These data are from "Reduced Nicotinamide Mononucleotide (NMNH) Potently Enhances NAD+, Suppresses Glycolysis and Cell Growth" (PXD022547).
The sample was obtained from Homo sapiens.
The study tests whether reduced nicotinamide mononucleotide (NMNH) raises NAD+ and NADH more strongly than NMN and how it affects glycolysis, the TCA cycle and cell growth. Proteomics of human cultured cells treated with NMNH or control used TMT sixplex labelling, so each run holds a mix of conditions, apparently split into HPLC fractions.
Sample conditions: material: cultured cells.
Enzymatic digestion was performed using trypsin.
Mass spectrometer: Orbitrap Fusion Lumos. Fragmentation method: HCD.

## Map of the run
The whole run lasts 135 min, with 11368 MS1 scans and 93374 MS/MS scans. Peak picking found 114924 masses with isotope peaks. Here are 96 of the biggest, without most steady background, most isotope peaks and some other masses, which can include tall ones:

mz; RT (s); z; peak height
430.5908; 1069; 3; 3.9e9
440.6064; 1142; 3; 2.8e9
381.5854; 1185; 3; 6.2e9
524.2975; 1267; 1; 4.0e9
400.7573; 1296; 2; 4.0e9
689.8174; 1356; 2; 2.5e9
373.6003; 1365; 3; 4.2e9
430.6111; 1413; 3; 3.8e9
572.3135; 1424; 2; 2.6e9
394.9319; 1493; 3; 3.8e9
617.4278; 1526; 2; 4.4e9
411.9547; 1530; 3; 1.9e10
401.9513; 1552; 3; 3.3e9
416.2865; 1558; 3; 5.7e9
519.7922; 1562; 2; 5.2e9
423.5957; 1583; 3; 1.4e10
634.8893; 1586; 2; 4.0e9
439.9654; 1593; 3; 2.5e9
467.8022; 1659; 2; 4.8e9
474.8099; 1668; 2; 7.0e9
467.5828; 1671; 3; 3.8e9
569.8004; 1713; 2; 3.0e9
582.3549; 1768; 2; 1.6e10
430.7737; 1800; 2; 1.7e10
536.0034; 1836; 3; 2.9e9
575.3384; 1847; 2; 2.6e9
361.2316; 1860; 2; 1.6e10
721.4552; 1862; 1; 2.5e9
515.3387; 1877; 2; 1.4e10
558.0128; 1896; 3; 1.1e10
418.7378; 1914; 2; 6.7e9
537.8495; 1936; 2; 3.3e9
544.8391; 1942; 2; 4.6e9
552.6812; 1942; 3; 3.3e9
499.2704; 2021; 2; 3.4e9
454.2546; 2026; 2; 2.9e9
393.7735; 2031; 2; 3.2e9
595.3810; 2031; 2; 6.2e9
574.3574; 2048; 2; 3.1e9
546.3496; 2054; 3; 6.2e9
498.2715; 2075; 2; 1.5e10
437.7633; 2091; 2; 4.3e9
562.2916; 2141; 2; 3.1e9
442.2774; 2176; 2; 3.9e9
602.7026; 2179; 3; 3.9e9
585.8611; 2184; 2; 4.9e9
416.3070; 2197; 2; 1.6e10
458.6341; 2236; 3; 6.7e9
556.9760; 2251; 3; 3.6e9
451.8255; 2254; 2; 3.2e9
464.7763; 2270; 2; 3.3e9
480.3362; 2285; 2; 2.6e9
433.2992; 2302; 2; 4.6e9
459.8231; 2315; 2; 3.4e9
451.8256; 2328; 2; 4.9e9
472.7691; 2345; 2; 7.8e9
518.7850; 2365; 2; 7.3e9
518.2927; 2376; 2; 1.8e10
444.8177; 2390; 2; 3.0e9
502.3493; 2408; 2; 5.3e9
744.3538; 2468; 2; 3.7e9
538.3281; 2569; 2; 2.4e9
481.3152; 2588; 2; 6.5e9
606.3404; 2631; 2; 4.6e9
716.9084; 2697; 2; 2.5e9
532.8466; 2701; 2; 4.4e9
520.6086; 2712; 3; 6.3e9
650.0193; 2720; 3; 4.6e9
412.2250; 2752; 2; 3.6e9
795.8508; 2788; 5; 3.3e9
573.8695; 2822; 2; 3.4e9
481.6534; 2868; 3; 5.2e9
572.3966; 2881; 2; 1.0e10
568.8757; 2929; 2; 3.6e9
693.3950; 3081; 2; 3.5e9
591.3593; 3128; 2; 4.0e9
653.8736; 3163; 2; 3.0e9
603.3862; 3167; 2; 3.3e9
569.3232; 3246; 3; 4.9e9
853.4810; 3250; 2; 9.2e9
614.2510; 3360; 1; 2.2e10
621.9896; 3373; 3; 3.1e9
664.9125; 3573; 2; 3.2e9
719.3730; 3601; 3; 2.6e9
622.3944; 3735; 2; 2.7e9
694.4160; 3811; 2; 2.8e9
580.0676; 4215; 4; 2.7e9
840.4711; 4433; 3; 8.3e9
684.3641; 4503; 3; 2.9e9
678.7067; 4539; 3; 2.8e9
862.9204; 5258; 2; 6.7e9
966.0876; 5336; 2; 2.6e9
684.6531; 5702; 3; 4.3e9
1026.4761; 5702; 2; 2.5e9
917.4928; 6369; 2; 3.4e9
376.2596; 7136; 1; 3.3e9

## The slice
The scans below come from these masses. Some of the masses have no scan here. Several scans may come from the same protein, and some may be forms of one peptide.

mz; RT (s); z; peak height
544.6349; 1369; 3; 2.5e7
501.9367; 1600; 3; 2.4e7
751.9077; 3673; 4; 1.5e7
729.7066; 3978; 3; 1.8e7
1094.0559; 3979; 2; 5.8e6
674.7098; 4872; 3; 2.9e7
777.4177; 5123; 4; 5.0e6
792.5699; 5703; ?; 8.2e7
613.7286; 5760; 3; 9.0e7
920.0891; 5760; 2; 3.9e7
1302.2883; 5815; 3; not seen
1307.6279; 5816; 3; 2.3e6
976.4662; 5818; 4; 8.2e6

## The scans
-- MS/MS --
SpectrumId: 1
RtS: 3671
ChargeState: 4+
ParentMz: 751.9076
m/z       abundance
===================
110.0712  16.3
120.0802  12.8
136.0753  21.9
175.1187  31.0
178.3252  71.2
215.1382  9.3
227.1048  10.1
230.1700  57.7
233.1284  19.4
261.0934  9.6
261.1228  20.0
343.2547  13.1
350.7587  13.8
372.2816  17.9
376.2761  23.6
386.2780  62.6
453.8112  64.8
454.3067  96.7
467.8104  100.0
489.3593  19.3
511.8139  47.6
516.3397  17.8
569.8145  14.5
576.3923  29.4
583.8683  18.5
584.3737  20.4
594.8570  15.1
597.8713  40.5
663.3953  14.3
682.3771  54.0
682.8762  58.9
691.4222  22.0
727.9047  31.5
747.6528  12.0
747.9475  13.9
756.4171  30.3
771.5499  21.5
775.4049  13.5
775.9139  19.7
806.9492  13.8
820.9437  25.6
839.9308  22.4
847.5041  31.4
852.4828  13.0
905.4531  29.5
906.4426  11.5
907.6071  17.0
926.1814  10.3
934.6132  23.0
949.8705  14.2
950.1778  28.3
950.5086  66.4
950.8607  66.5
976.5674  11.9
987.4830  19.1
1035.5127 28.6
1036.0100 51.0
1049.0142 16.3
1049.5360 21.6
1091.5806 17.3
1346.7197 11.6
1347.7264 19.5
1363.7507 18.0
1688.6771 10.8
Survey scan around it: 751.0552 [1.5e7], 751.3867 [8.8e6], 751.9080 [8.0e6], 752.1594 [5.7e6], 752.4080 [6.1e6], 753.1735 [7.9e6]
Match: (tmt)-IK(tmt)AYPYMEGEPEDDVYLK(tmt)R at M+1 [0.99]
Source protein: Large ribosomal subunit protein uL1m (MRPL1, Q9BYD6)
Assigned peaks:
- 467.8104: b4^2
- 454.3067: y5^2
- 386.2780: b3^2
- 682.8762: y9^2 M+1
- 230.1700: intact tag
- 682.3771: y9^2
- 1036.0100: y15^2 M+1
- 511.8139: y6^2
- 597.8713: b6^2
- 727.9047: b8^2
- 175.1187: y1
- 756.4171: b9^2
- 905.4531: y13^2
- 1035.5127: y15^2
- 820.9437: b10^2
- 934.6132: b4
- 839.9308: y12^2
- 136.0753: imm(Y)
- 771.5499: b3
- 261.1228: internal YP
- 1347.7264: y9-NH3 M+1
- 233.1284: internal YP-CO
- 1363.7507: y9
- 516.3397: b5^2
- 907.6071: y5
- 1049.0142: b14^2
- 663.3953: b7^2
- 350.7587: b2^2
- 775.4049: y11^2
- 343.2547: b1
- 1346.7197: y9-NH3
- 227.1048: internal EP

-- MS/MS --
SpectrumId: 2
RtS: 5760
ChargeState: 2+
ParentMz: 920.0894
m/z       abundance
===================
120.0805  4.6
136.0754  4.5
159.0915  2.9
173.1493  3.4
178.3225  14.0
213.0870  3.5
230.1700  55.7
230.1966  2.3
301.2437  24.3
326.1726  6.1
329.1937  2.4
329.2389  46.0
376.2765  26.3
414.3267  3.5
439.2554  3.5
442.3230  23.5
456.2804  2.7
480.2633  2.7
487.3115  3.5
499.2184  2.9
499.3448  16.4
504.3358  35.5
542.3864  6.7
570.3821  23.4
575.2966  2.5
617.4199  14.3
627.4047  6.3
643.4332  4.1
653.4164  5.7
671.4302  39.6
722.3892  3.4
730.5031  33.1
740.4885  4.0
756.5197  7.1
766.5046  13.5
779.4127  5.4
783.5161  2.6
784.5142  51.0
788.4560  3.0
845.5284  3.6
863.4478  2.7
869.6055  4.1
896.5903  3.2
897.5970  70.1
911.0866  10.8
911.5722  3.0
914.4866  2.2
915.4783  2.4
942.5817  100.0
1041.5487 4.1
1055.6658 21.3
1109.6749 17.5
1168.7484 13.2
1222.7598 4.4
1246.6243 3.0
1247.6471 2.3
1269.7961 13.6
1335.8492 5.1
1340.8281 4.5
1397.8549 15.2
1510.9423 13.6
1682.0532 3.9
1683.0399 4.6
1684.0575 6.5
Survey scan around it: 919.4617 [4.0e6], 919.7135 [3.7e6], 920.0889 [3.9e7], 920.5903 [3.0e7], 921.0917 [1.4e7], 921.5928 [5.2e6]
Match: (tmt)-VLGATLLPDLIQK(tmt) [0.99]
Source protein: Puromycin-sensitive aminopeptidase (NPEPPS, P55786)
Assigned peaks:
- 942.5817: y6
- 897.5970: b7
- 230.1700: intact tag
- 784.5142: b6
- 329.2389: b1
- 671.4302: b5
- 504.3358: y2
- 730.5031: y4
- 376.2765: y1
- 301.2437: a1
- 442.3230: b2
- 570.3821: b4
- 1055.6658: y7
- 1109.6749: b9
- 499.3448: b3
- 1397.8549: y11
- 617.4199: y3
- 1510.9423: y12
- 1269.7961: y9
- 766.5046: b6-H2O
- 1168.7484: y8
- 911.0866: precursor-H2O^2
- 756.5197: a6
- 542.3864: a4
- 326.1726: internal LPD
- 653.4164: b5-H2O
- 1335.8492: b11
- 1340.8281: y10
- 1222.7598: b10
- 869.6055: a7
- 643.4332: a5
- 845.5284: y5
- 414.3267: a2
- 487.3115: y2-NH3
- 439.2554: internal LLPD
- 213.0870: internal PD
- 911.5722: precursor-NH3^2

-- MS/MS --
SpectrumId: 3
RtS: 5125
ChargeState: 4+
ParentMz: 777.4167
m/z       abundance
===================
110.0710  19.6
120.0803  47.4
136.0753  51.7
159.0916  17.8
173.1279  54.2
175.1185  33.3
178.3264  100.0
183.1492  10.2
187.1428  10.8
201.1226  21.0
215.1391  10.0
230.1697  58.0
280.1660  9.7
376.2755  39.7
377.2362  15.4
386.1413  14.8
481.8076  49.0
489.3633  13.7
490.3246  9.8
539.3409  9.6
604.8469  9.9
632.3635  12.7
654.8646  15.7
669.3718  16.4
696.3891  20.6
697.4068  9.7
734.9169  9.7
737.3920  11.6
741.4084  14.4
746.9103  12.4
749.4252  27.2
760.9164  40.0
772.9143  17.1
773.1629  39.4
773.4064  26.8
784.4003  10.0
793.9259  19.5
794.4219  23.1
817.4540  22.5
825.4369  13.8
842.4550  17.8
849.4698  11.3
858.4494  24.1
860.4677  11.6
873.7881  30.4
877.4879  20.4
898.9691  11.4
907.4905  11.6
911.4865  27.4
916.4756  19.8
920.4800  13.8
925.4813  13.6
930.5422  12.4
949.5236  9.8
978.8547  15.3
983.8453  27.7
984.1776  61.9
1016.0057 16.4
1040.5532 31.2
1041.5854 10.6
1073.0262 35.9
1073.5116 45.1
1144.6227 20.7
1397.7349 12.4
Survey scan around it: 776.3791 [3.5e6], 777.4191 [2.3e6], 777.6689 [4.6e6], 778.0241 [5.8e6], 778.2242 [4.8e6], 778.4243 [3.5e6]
Match: (tmt)-FIK(tmt)DNWEELYNRYQGGFLISR [0.99]
Source protein: Puromycin-sensitive aminopeptidase (NPEPPS, P55786)
Assigned peaks:
- 230.1697: intact tag
- 173.1279: internal IS-CO
- 136.0753: imm(Y)
- 481.8076: b4^2
- 120.0803: imm(F)
- 760.9164: b8^2
- 773.1629: precursor-NH3^4
- 1073.0262: y17^2
- 175.1185: y1
- 1040.5532: y9
- 873.7881: b17^3
- 911.4865: b18^3
- 749.4252: y7
- 858.4494: y14^2
- 794.4219: y13^2 M+1
- 817.4540: b9^2
- 201.1226: internal IS
- 696.3891: b7^2
- 877.4879: y8
- 793.9259: y13^2
- 159.0916: imm(W)
- 772.9143: precursor-H2O^4
- 1016.0057: y16^2
- 377.2362: b1
- 860.4677: y8-NH3
- 737.3920: y12^2
- 898.9691: b10^2
- 490.3246: b2

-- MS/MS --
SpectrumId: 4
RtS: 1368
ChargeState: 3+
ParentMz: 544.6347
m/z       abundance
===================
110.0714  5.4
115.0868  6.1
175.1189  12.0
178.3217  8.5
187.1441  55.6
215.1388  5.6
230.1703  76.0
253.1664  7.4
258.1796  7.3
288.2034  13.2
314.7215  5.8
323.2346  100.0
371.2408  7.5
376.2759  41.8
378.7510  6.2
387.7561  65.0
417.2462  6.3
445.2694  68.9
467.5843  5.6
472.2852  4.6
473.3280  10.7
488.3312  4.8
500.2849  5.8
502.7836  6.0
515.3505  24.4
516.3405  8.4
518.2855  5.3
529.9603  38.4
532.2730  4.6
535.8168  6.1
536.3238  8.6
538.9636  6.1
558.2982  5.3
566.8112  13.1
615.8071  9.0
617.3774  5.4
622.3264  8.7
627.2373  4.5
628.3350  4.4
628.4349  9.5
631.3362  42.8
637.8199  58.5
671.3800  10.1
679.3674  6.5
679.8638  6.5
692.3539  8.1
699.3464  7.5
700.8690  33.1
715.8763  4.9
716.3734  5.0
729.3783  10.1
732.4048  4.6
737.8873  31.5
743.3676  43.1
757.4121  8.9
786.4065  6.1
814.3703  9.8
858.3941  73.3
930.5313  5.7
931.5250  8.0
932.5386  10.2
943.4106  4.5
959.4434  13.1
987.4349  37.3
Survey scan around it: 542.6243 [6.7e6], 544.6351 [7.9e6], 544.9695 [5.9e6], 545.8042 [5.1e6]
Match: TLREQDDELRK(tmt) [0.99]
Source protein: Plakophilin-3 (PKP3, Q9Y446)
Assigned peaks:
- 323.2346: y3^2
- 230.1703: intact tag
- 858.3941: b7
- 445.2694: y5^2
- 387.7561: y4^2
- 187.1441: a2
- 743.3676: b6
- 631.3362: y8^2
- 376.2759: y1
- 987.4349: b8
- 700.8690: y9-NH3^2
- 515.3505: y2-NH3
- 566.8112: y7^2
- 959.4434: a8
- 628.4349: y3-NH3
- 757.4121: y10-NH3^2
- 622.3264: y8-H2O^2
- 371.2408: b3
- 258.1796: y2-NH3^2
- 378.7510: y4-H2O^2
- 538.9636: precursor-NH3^3
- 502.7836: y6^2
- 314.7215: y3-NH3^2
- 500.2849: b4
- 215.1388: b2
- 558.2982: y7-NH3^2
- 472.2852: a4
- 628.3350: b5

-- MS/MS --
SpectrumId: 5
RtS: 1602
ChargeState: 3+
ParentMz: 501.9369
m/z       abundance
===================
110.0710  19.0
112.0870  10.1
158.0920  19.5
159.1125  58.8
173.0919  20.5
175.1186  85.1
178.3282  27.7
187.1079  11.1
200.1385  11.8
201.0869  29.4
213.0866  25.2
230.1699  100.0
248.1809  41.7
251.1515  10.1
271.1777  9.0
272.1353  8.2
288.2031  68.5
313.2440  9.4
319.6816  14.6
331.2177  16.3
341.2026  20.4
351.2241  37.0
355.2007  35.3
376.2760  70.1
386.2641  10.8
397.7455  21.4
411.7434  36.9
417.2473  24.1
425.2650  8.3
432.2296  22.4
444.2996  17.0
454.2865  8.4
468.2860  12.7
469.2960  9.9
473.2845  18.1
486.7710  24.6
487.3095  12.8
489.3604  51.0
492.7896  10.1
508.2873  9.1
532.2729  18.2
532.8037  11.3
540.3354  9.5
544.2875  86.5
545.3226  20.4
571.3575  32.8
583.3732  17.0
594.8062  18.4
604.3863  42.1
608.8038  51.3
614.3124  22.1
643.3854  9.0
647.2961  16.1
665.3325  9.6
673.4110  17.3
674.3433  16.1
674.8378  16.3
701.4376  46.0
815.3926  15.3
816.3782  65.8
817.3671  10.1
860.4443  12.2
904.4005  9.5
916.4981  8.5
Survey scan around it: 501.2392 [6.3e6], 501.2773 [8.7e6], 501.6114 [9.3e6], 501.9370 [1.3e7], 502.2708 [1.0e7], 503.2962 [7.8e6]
Match: (tmt)-TLREQDDELR [0.99]
Source protein: Plakophilin-3 (PKP3, Q9Y446)
Assigned peaks:
- 230.1699: intact tag
- 544.2875: b7^2
- 175.1186: y1
- 288.2031: y2
- 608.8038: b8^2
- 486.7710: b6^2
- 417.2473: y3
- 158.0920: y1-NH3
- 532.2729: y4
- 583.3732: b3-NH3
- 444.2996: b2
- 331.2177: b1
- 647.2961: y5
- 112.0870: imm(R-NH3)
- 904.4005: y7
- 271.1777: y2-NH3

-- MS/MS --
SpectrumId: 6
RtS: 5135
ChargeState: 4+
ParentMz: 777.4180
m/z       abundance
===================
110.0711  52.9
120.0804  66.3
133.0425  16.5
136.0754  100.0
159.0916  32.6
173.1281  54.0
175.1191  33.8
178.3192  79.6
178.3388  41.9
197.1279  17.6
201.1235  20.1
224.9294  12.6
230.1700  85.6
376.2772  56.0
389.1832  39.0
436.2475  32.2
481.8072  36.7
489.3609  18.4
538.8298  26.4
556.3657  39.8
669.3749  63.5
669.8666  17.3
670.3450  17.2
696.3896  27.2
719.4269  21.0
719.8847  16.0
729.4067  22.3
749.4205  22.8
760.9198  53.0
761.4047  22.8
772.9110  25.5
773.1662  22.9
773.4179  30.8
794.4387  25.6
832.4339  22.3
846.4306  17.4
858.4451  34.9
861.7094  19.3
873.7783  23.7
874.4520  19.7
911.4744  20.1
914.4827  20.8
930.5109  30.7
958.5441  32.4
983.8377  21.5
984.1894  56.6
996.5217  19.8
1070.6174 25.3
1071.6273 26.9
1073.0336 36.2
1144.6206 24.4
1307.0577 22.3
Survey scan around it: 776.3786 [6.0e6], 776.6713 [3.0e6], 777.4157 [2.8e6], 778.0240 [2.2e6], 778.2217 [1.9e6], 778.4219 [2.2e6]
The same precursor as scan 3 and at about the same time. Shared peaks include scan 3's b7^2, b8^2, b17^3, b18^3, y1, y7, y14^2 and y17^2.
Match: (tmt)-FIK(tmt)DNWEELYNRYQGGFLISR [0.90]
Source protein: Puromycin-sensitive aminopeptidase (NPEPPS, P55786)
Assigned peaks:
- 136.0754: imm(Y)
- 230.1700: intact tag
- 120.0804: imm(F)
- 760.9198: b8^2
- 481.8072: b4^2
- 1073.0336: y17^2
- 858.4451: y14^2
- 175.1191: y1
- 159.0916: imm(W)
- 773.4179: internal K(tmt)DNW
- 696.3896: b7^2
- 538.8298: b5^2
- 772.9110: precursor-H2O^4
- 873.7783: b17^3
- 773.1662: precursor-NH3^4
- 749.4205: y7
- 911.4744: b18^3

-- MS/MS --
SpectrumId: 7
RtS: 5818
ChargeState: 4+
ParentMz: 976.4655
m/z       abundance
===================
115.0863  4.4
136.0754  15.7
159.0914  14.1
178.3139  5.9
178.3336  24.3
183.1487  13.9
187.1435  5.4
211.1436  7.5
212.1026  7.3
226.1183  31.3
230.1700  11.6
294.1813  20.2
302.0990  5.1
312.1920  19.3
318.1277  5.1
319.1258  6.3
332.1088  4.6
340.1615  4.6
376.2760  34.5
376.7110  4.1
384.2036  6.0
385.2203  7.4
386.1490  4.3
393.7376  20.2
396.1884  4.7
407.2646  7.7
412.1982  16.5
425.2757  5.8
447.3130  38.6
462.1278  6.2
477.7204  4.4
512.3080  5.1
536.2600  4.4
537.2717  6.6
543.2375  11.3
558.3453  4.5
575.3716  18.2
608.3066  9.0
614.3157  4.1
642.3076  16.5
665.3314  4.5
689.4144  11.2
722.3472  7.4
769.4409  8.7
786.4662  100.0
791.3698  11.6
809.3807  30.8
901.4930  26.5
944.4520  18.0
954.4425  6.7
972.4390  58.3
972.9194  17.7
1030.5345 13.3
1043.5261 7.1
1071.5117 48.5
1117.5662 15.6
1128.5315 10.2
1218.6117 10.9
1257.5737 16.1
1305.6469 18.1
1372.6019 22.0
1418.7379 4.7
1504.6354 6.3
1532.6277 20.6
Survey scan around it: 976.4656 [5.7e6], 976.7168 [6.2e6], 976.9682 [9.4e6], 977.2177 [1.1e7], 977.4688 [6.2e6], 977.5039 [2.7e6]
Match: (tmt)-FC(cam)AGGSYVGEDC(cam)PQWMVPITISTSEDPNQAK(tmt) [0.99]
Source protein: Puromycin-sensitive aminopeptidase (NPEPPS, P55786)
Assigned peaks:
- 786.4662: y5
- 972.4390: b7
- 1071.5117: b8
- 447.3130: y2
- 376.2760: y1
- 226.1183: internal PQ
- 809.3807: b6
- 901.4930: y6
- 1372.6019: b11
- 1532.6277: b12
- 393.7376: y5^2
- 294.1813: internal PIT-H2O
- 312.1920: internal PIT
- 575.3716: y3
- 1305.6469: y10
- 944.4520: a7
- 412.1982: internal PQW
- 642.3076: internal PQWMV
- 1257.5737: b10
- 136.0754: imm(Y)
- 1117.5662: y8
- 159.0914: imm(W)
- 183.1487: internal PI-CO
- 1030.5345: y7
- 791.3698: b6-H2O
- 230.1700: intact tag
- 543.2375: internal PQWM
- 689.4144: y4
- 1218.6117: y9
- 1128.5315: b9
- 608.3066: b3
- 769.4409: y5-NH3
- 211.1436: internal PI
- 722.3472: b5
- 385.2203: y5-NH3^2
- 212.1026: internal PN
- 954.4425: b7-H2O
- 537.2717: b2
- 1504.6354: a12
- 462.1278: internal GEDC(cam)
- 425.2757: internal PITI
- 512.3080: internal PITIS
- 318.1277: internal WM
- 302.0990: internal GED
- 1418.7379: y11
- 332.1088: internal SED
- 340.1615: internal PNQ
- 665.3314: b4
- 558.3453: y3-NH3
- 386.1490: internal C(cam)PQ

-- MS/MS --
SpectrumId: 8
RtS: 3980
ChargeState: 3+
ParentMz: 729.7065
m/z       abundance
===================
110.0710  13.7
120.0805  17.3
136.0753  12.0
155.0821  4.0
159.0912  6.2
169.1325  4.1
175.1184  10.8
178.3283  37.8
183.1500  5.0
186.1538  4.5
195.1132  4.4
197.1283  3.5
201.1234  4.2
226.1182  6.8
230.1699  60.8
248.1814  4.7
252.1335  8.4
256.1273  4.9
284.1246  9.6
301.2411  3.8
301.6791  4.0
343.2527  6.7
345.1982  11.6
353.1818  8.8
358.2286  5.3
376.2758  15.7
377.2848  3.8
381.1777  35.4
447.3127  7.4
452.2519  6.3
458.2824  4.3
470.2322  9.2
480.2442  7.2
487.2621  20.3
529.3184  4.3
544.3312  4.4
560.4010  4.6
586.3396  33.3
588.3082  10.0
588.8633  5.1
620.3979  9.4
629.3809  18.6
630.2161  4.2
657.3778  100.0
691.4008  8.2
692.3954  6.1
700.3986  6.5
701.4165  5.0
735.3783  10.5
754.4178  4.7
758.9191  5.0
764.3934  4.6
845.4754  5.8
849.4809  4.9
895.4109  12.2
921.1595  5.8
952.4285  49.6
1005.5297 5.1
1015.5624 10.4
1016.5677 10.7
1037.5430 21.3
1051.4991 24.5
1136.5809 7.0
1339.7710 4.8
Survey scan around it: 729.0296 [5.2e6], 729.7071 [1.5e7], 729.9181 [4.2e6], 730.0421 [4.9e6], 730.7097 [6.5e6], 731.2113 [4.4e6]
Match: (tmt)-DLAGAPPGEVVGC(cam)FTPQSR [0.99]
Source protein: Plakophilin-3 (PKP3, Q9Y446)
Assigned peaks:
- 657.3778: b5
- 230.1699: intact tag
- 952.4285: y8
- 381.1777: internal PPGE
- 586.3396: b4
- 1051.4991: y9
- 1037.5430: b9
- 487.2621: y4
- 629.3809: a5
- 120.0805: imm(F)
- 895.4109: y7
- 345.1982: b1
- 175.1184: y1
- 735.3783: y6
- 588.3082: y5
- 284.1246: internal PGE
- 470.2322: y4-NH3
- 252.1335: internal PPG
- 480.2442: internal PPGEV
- 226.1182: internal PQ
- 195.1132: internal PP
- 529.3184: b3
- 458.2824: b2
- 155.0821: internal PG

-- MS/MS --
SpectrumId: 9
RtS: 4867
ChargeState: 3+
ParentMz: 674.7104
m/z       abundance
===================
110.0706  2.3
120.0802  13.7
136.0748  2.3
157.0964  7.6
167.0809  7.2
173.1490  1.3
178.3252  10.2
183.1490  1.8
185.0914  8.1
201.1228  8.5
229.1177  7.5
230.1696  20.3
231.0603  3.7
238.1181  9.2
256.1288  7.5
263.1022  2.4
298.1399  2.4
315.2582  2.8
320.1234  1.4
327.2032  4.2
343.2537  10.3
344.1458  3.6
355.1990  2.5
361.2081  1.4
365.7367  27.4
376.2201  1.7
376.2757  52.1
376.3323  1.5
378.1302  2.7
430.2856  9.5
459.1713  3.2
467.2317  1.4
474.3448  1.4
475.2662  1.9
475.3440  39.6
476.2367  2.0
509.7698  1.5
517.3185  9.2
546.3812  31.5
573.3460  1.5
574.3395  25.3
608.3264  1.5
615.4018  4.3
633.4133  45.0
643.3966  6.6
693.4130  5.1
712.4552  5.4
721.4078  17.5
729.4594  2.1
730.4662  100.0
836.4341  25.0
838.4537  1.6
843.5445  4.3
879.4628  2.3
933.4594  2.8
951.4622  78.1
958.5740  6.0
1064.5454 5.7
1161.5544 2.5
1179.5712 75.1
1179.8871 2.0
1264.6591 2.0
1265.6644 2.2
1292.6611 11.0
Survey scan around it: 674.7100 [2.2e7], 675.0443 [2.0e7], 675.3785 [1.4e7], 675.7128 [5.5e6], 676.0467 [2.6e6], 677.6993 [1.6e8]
Match: (tmt)-LSSGFDDIDLPSAVK(tmt) [0.99]
Source protein: Plakophilin-3 (PKP3, Q9Y446)
Assigned peaks:
- 730.4662: y5
- 951.4622: b7
- 1179.5712: b9
- 376.2757: y1
- 633.4133: y4
- 475.3440: y2
- 546.3812: y3
- 365.7367: y5^2
- 574.3395: b4
- 836.4341: b6
- 230.1696: intact tag
- 721.4078: b5
- 120.0802: imm(F)
- 1292.6611: b10
- 343.2537: b1
- 430.2856: b2
- 517.3185: b3
- 238.1181: internal PSA-H2O
- 201.1228: internal DI-CO
- 185.0914: internal PS
- 157.0964: internal PS-CO
- 229.1177: internal DI
- 256.1288: internal PSA
- 167.0809: internal PS-H2O
- 958.5740: y7
- 1064.5454: b8
- 712.4552: y5-H2O
- 693.4130: a5
- 615.4018: y4-H2O
- 843.5445: y6
- 231.0603: internal DD
- 344.1458: internal DDI
- 459.1713: internal DDID
- 933.4594: b7-H2O
- 315.2582: a1
- 378.1302: internal FDD
- 355.1990: internal PSAV
- 1161.5544: b9-H2O
- 263.1022: internal FD
- 1265.6644: a10 M+1
- 1264.6591: a10
- 320.1234: internal GFD

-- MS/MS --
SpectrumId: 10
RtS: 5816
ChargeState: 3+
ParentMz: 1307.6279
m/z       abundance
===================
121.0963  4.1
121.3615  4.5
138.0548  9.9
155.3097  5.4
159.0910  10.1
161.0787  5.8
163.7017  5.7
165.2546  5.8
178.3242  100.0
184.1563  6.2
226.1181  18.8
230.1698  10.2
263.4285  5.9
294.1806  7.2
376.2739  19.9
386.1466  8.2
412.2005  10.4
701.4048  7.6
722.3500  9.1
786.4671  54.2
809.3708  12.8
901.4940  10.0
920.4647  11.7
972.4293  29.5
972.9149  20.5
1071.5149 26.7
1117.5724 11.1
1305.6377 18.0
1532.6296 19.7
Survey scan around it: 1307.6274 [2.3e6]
Match: (tmt)-FC(cam)AGGSYVGEDC(cam)PQWM(ox)VPITISTSEDPNQAK(tmt) at M+2 [0.80]
Source protein: Puromycin-sensitive aminopeptidase (NPEPPS, P55786), if the peptide is right
Assigned peaks:
- 786.4671: y5
- 972.4293: b7
- 1071.5149: b8
- 376.2739: y1
- 1532.6296: b12
- 226.1181: internal PQ
- 1305.6377: y10
- 809.3708: b6
- 1117.5724: y8
- 412.2005: internal PQW
- 230.1698: intact tag
- 159.0910: imm(W)
- 901.4940: y6
- 722.3500: b5
- 386.1466: internal C(cam)PQ

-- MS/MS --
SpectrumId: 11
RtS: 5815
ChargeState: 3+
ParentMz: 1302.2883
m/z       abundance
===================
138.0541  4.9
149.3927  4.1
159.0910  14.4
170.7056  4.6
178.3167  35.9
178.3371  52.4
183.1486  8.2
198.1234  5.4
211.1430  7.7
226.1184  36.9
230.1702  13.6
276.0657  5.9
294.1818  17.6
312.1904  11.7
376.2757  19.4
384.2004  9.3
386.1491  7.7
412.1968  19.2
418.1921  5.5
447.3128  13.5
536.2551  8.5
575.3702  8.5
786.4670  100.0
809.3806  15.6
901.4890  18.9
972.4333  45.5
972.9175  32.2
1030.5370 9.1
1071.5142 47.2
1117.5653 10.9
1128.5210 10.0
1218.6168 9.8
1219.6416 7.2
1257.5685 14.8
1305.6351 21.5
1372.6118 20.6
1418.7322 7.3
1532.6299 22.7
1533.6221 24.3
Match: (tmt)-FC(cam)AGGSYVGEDC(cam)PQWMVPITISTSEDPNQAK(tmt) at M+2 [0.99]
Source protein: Puromycin-sensitive aminopeptidase (NPEPPS, P55786)
Assigned peaks:
- 786.4670: y5
- 1071.5142: b8
- 972.4333: b7
- 226.1184: internal PQ
- 1533.6221: b12 M+1
- 1532.6299: b12
- 1305.6351: y10
- 1372.6118: b11
- 376.2757: y1
- 412.1968: internal PQW
- 901.4890: y6
- 294.1818: internal PIT-H2O
- 809.3806: b6
- 1257.5685: b10
- 159.0910: imm(W)
- 230.1702: intact tag
- 447.3128: y2
- 312.1904: internal PIT
- 1117.5653: y8
- 1128.5210: b9
- 1218.6168: y9
- 1030.5370: y7
- 575.3702: y3
- 183.1486: internal PI-CO
- 211.1430: internal PI
- 386.1491: internal C(cam)PQ
- 1418.7322: y11
- 276.0657: internal DC(cam)
- 198.1234: internal PQ-CO

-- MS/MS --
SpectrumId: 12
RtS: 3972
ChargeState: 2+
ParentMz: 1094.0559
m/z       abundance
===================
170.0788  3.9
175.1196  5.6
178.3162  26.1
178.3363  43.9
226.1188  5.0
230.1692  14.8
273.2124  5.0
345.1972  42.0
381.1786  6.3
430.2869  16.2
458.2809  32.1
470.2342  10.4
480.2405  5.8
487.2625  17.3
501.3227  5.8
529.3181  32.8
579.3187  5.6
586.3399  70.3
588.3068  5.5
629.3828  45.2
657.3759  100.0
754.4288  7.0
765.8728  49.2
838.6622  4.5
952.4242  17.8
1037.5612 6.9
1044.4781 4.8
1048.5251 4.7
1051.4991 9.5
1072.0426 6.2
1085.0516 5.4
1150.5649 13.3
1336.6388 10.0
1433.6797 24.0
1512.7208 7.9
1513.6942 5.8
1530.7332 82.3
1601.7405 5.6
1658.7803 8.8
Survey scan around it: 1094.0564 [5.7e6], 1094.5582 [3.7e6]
The same neutral mass as scan 8, at another charge and at about the same time. The peaks in common include that scan's b3, b4, b5, y1, y4, y5, y8 and y9.
Match: (tmt)-DLAGAPPGEVVGC(cam)FTPQSR [0.99]
Source protein: Plakophilin-3 (PKP3, Q9Y446)
Assigned peaks:
- 657.3759: b5
- 1530.7332: y14
- 586.3399: b4
- 765.8728: y14^2
- 629.3828: a5
- 345.1972: b1
- 529.3181: b3
- 458.2809: b2
- 1433.6797: y13
- 952.4242: y8
- 487.2625: y4
- 430.2869: a2
- 230.1692: intact tag
- 1150.5649: y10
- 470.2342: y4-NH3
- 1336.6388: y12
- 1051.4991: y9
- 1658.7803: y16
- 1512.7208: y14-H2O
- 754.4288: b6
- 381.1786: internal PPGE
- 501.3227: a3
- 175.1196: y1
- 588.3068: y5
- 1085.0516: precursor-H2O^2
- 226.1188: internal PQ

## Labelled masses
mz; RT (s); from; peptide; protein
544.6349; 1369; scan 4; TLREQDDELRK(tmt); PKP3
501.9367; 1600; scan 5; (tmt)-TLREQDDELR; PKP3
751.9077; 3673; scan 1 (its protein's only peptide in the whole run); (tmt)-IK(tmt)AYPYMEGEPEDDVYLK(tmt)R at M+1; MRPL1 (rests on one peptide)
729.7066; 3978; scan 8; (tmt)-DLAGAPPGEVVGC(cam)FTPQSR; PKP3
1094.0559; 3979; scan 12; (tmt)-DLAGAPPGEVVGC(cam)FTPQSR; PKP3
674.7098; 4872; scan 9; (tmt)-LSSGFDDIDLPSAVK(tmt); PKP3
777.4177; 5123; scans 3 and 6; (tmt)-FIK(tmt)DNWEELYNRYQGGFLISR; NPEPPS
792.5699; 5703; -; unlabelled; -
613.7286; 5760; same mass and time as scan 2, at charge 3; (tmt)-VLGATLLPDLIQK(tmt); NPEPPS
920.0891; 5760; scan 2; (tmt)-VLGATLLPDLIQK(tmt); NPEPPS
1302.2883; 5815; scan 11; (tmt)-FC(cam)AGGSYVGEDC(cam)PQWMVPITISTSEDPNQAK(tmt) at M+2; NPEPPS
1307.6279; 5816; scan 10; (tmt)-FC(cam)AGGSYVGEDC(cam)PQWM(ox)VPITISTSEDPNQAK(tmt) at M+2 (uncertain); NPEPPS, if the peptide is right
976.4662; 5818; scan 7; (tmt)-FC(cam)AGGSYVGEDC(cam)PQWMVPITISTSEDPNQAK(tmt); NPEPPS

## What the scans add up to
- Scans 2, 3, 6, 7 and 11: 3 peptides of Puromycin-sensitive aminopeptidase (NPEPPS, P55786). These scans cover residues 526-556, 782-794 and 830-850 of its 919 residues. Scan 10 may belong here too.
- Scans 4, 5, 8, 9 and 12: 4 peptides of Plakophilin-3 (PKP3, Q9Y446). These scans cover residues 312-326, 411-421 and 557-575 of its 797 residues.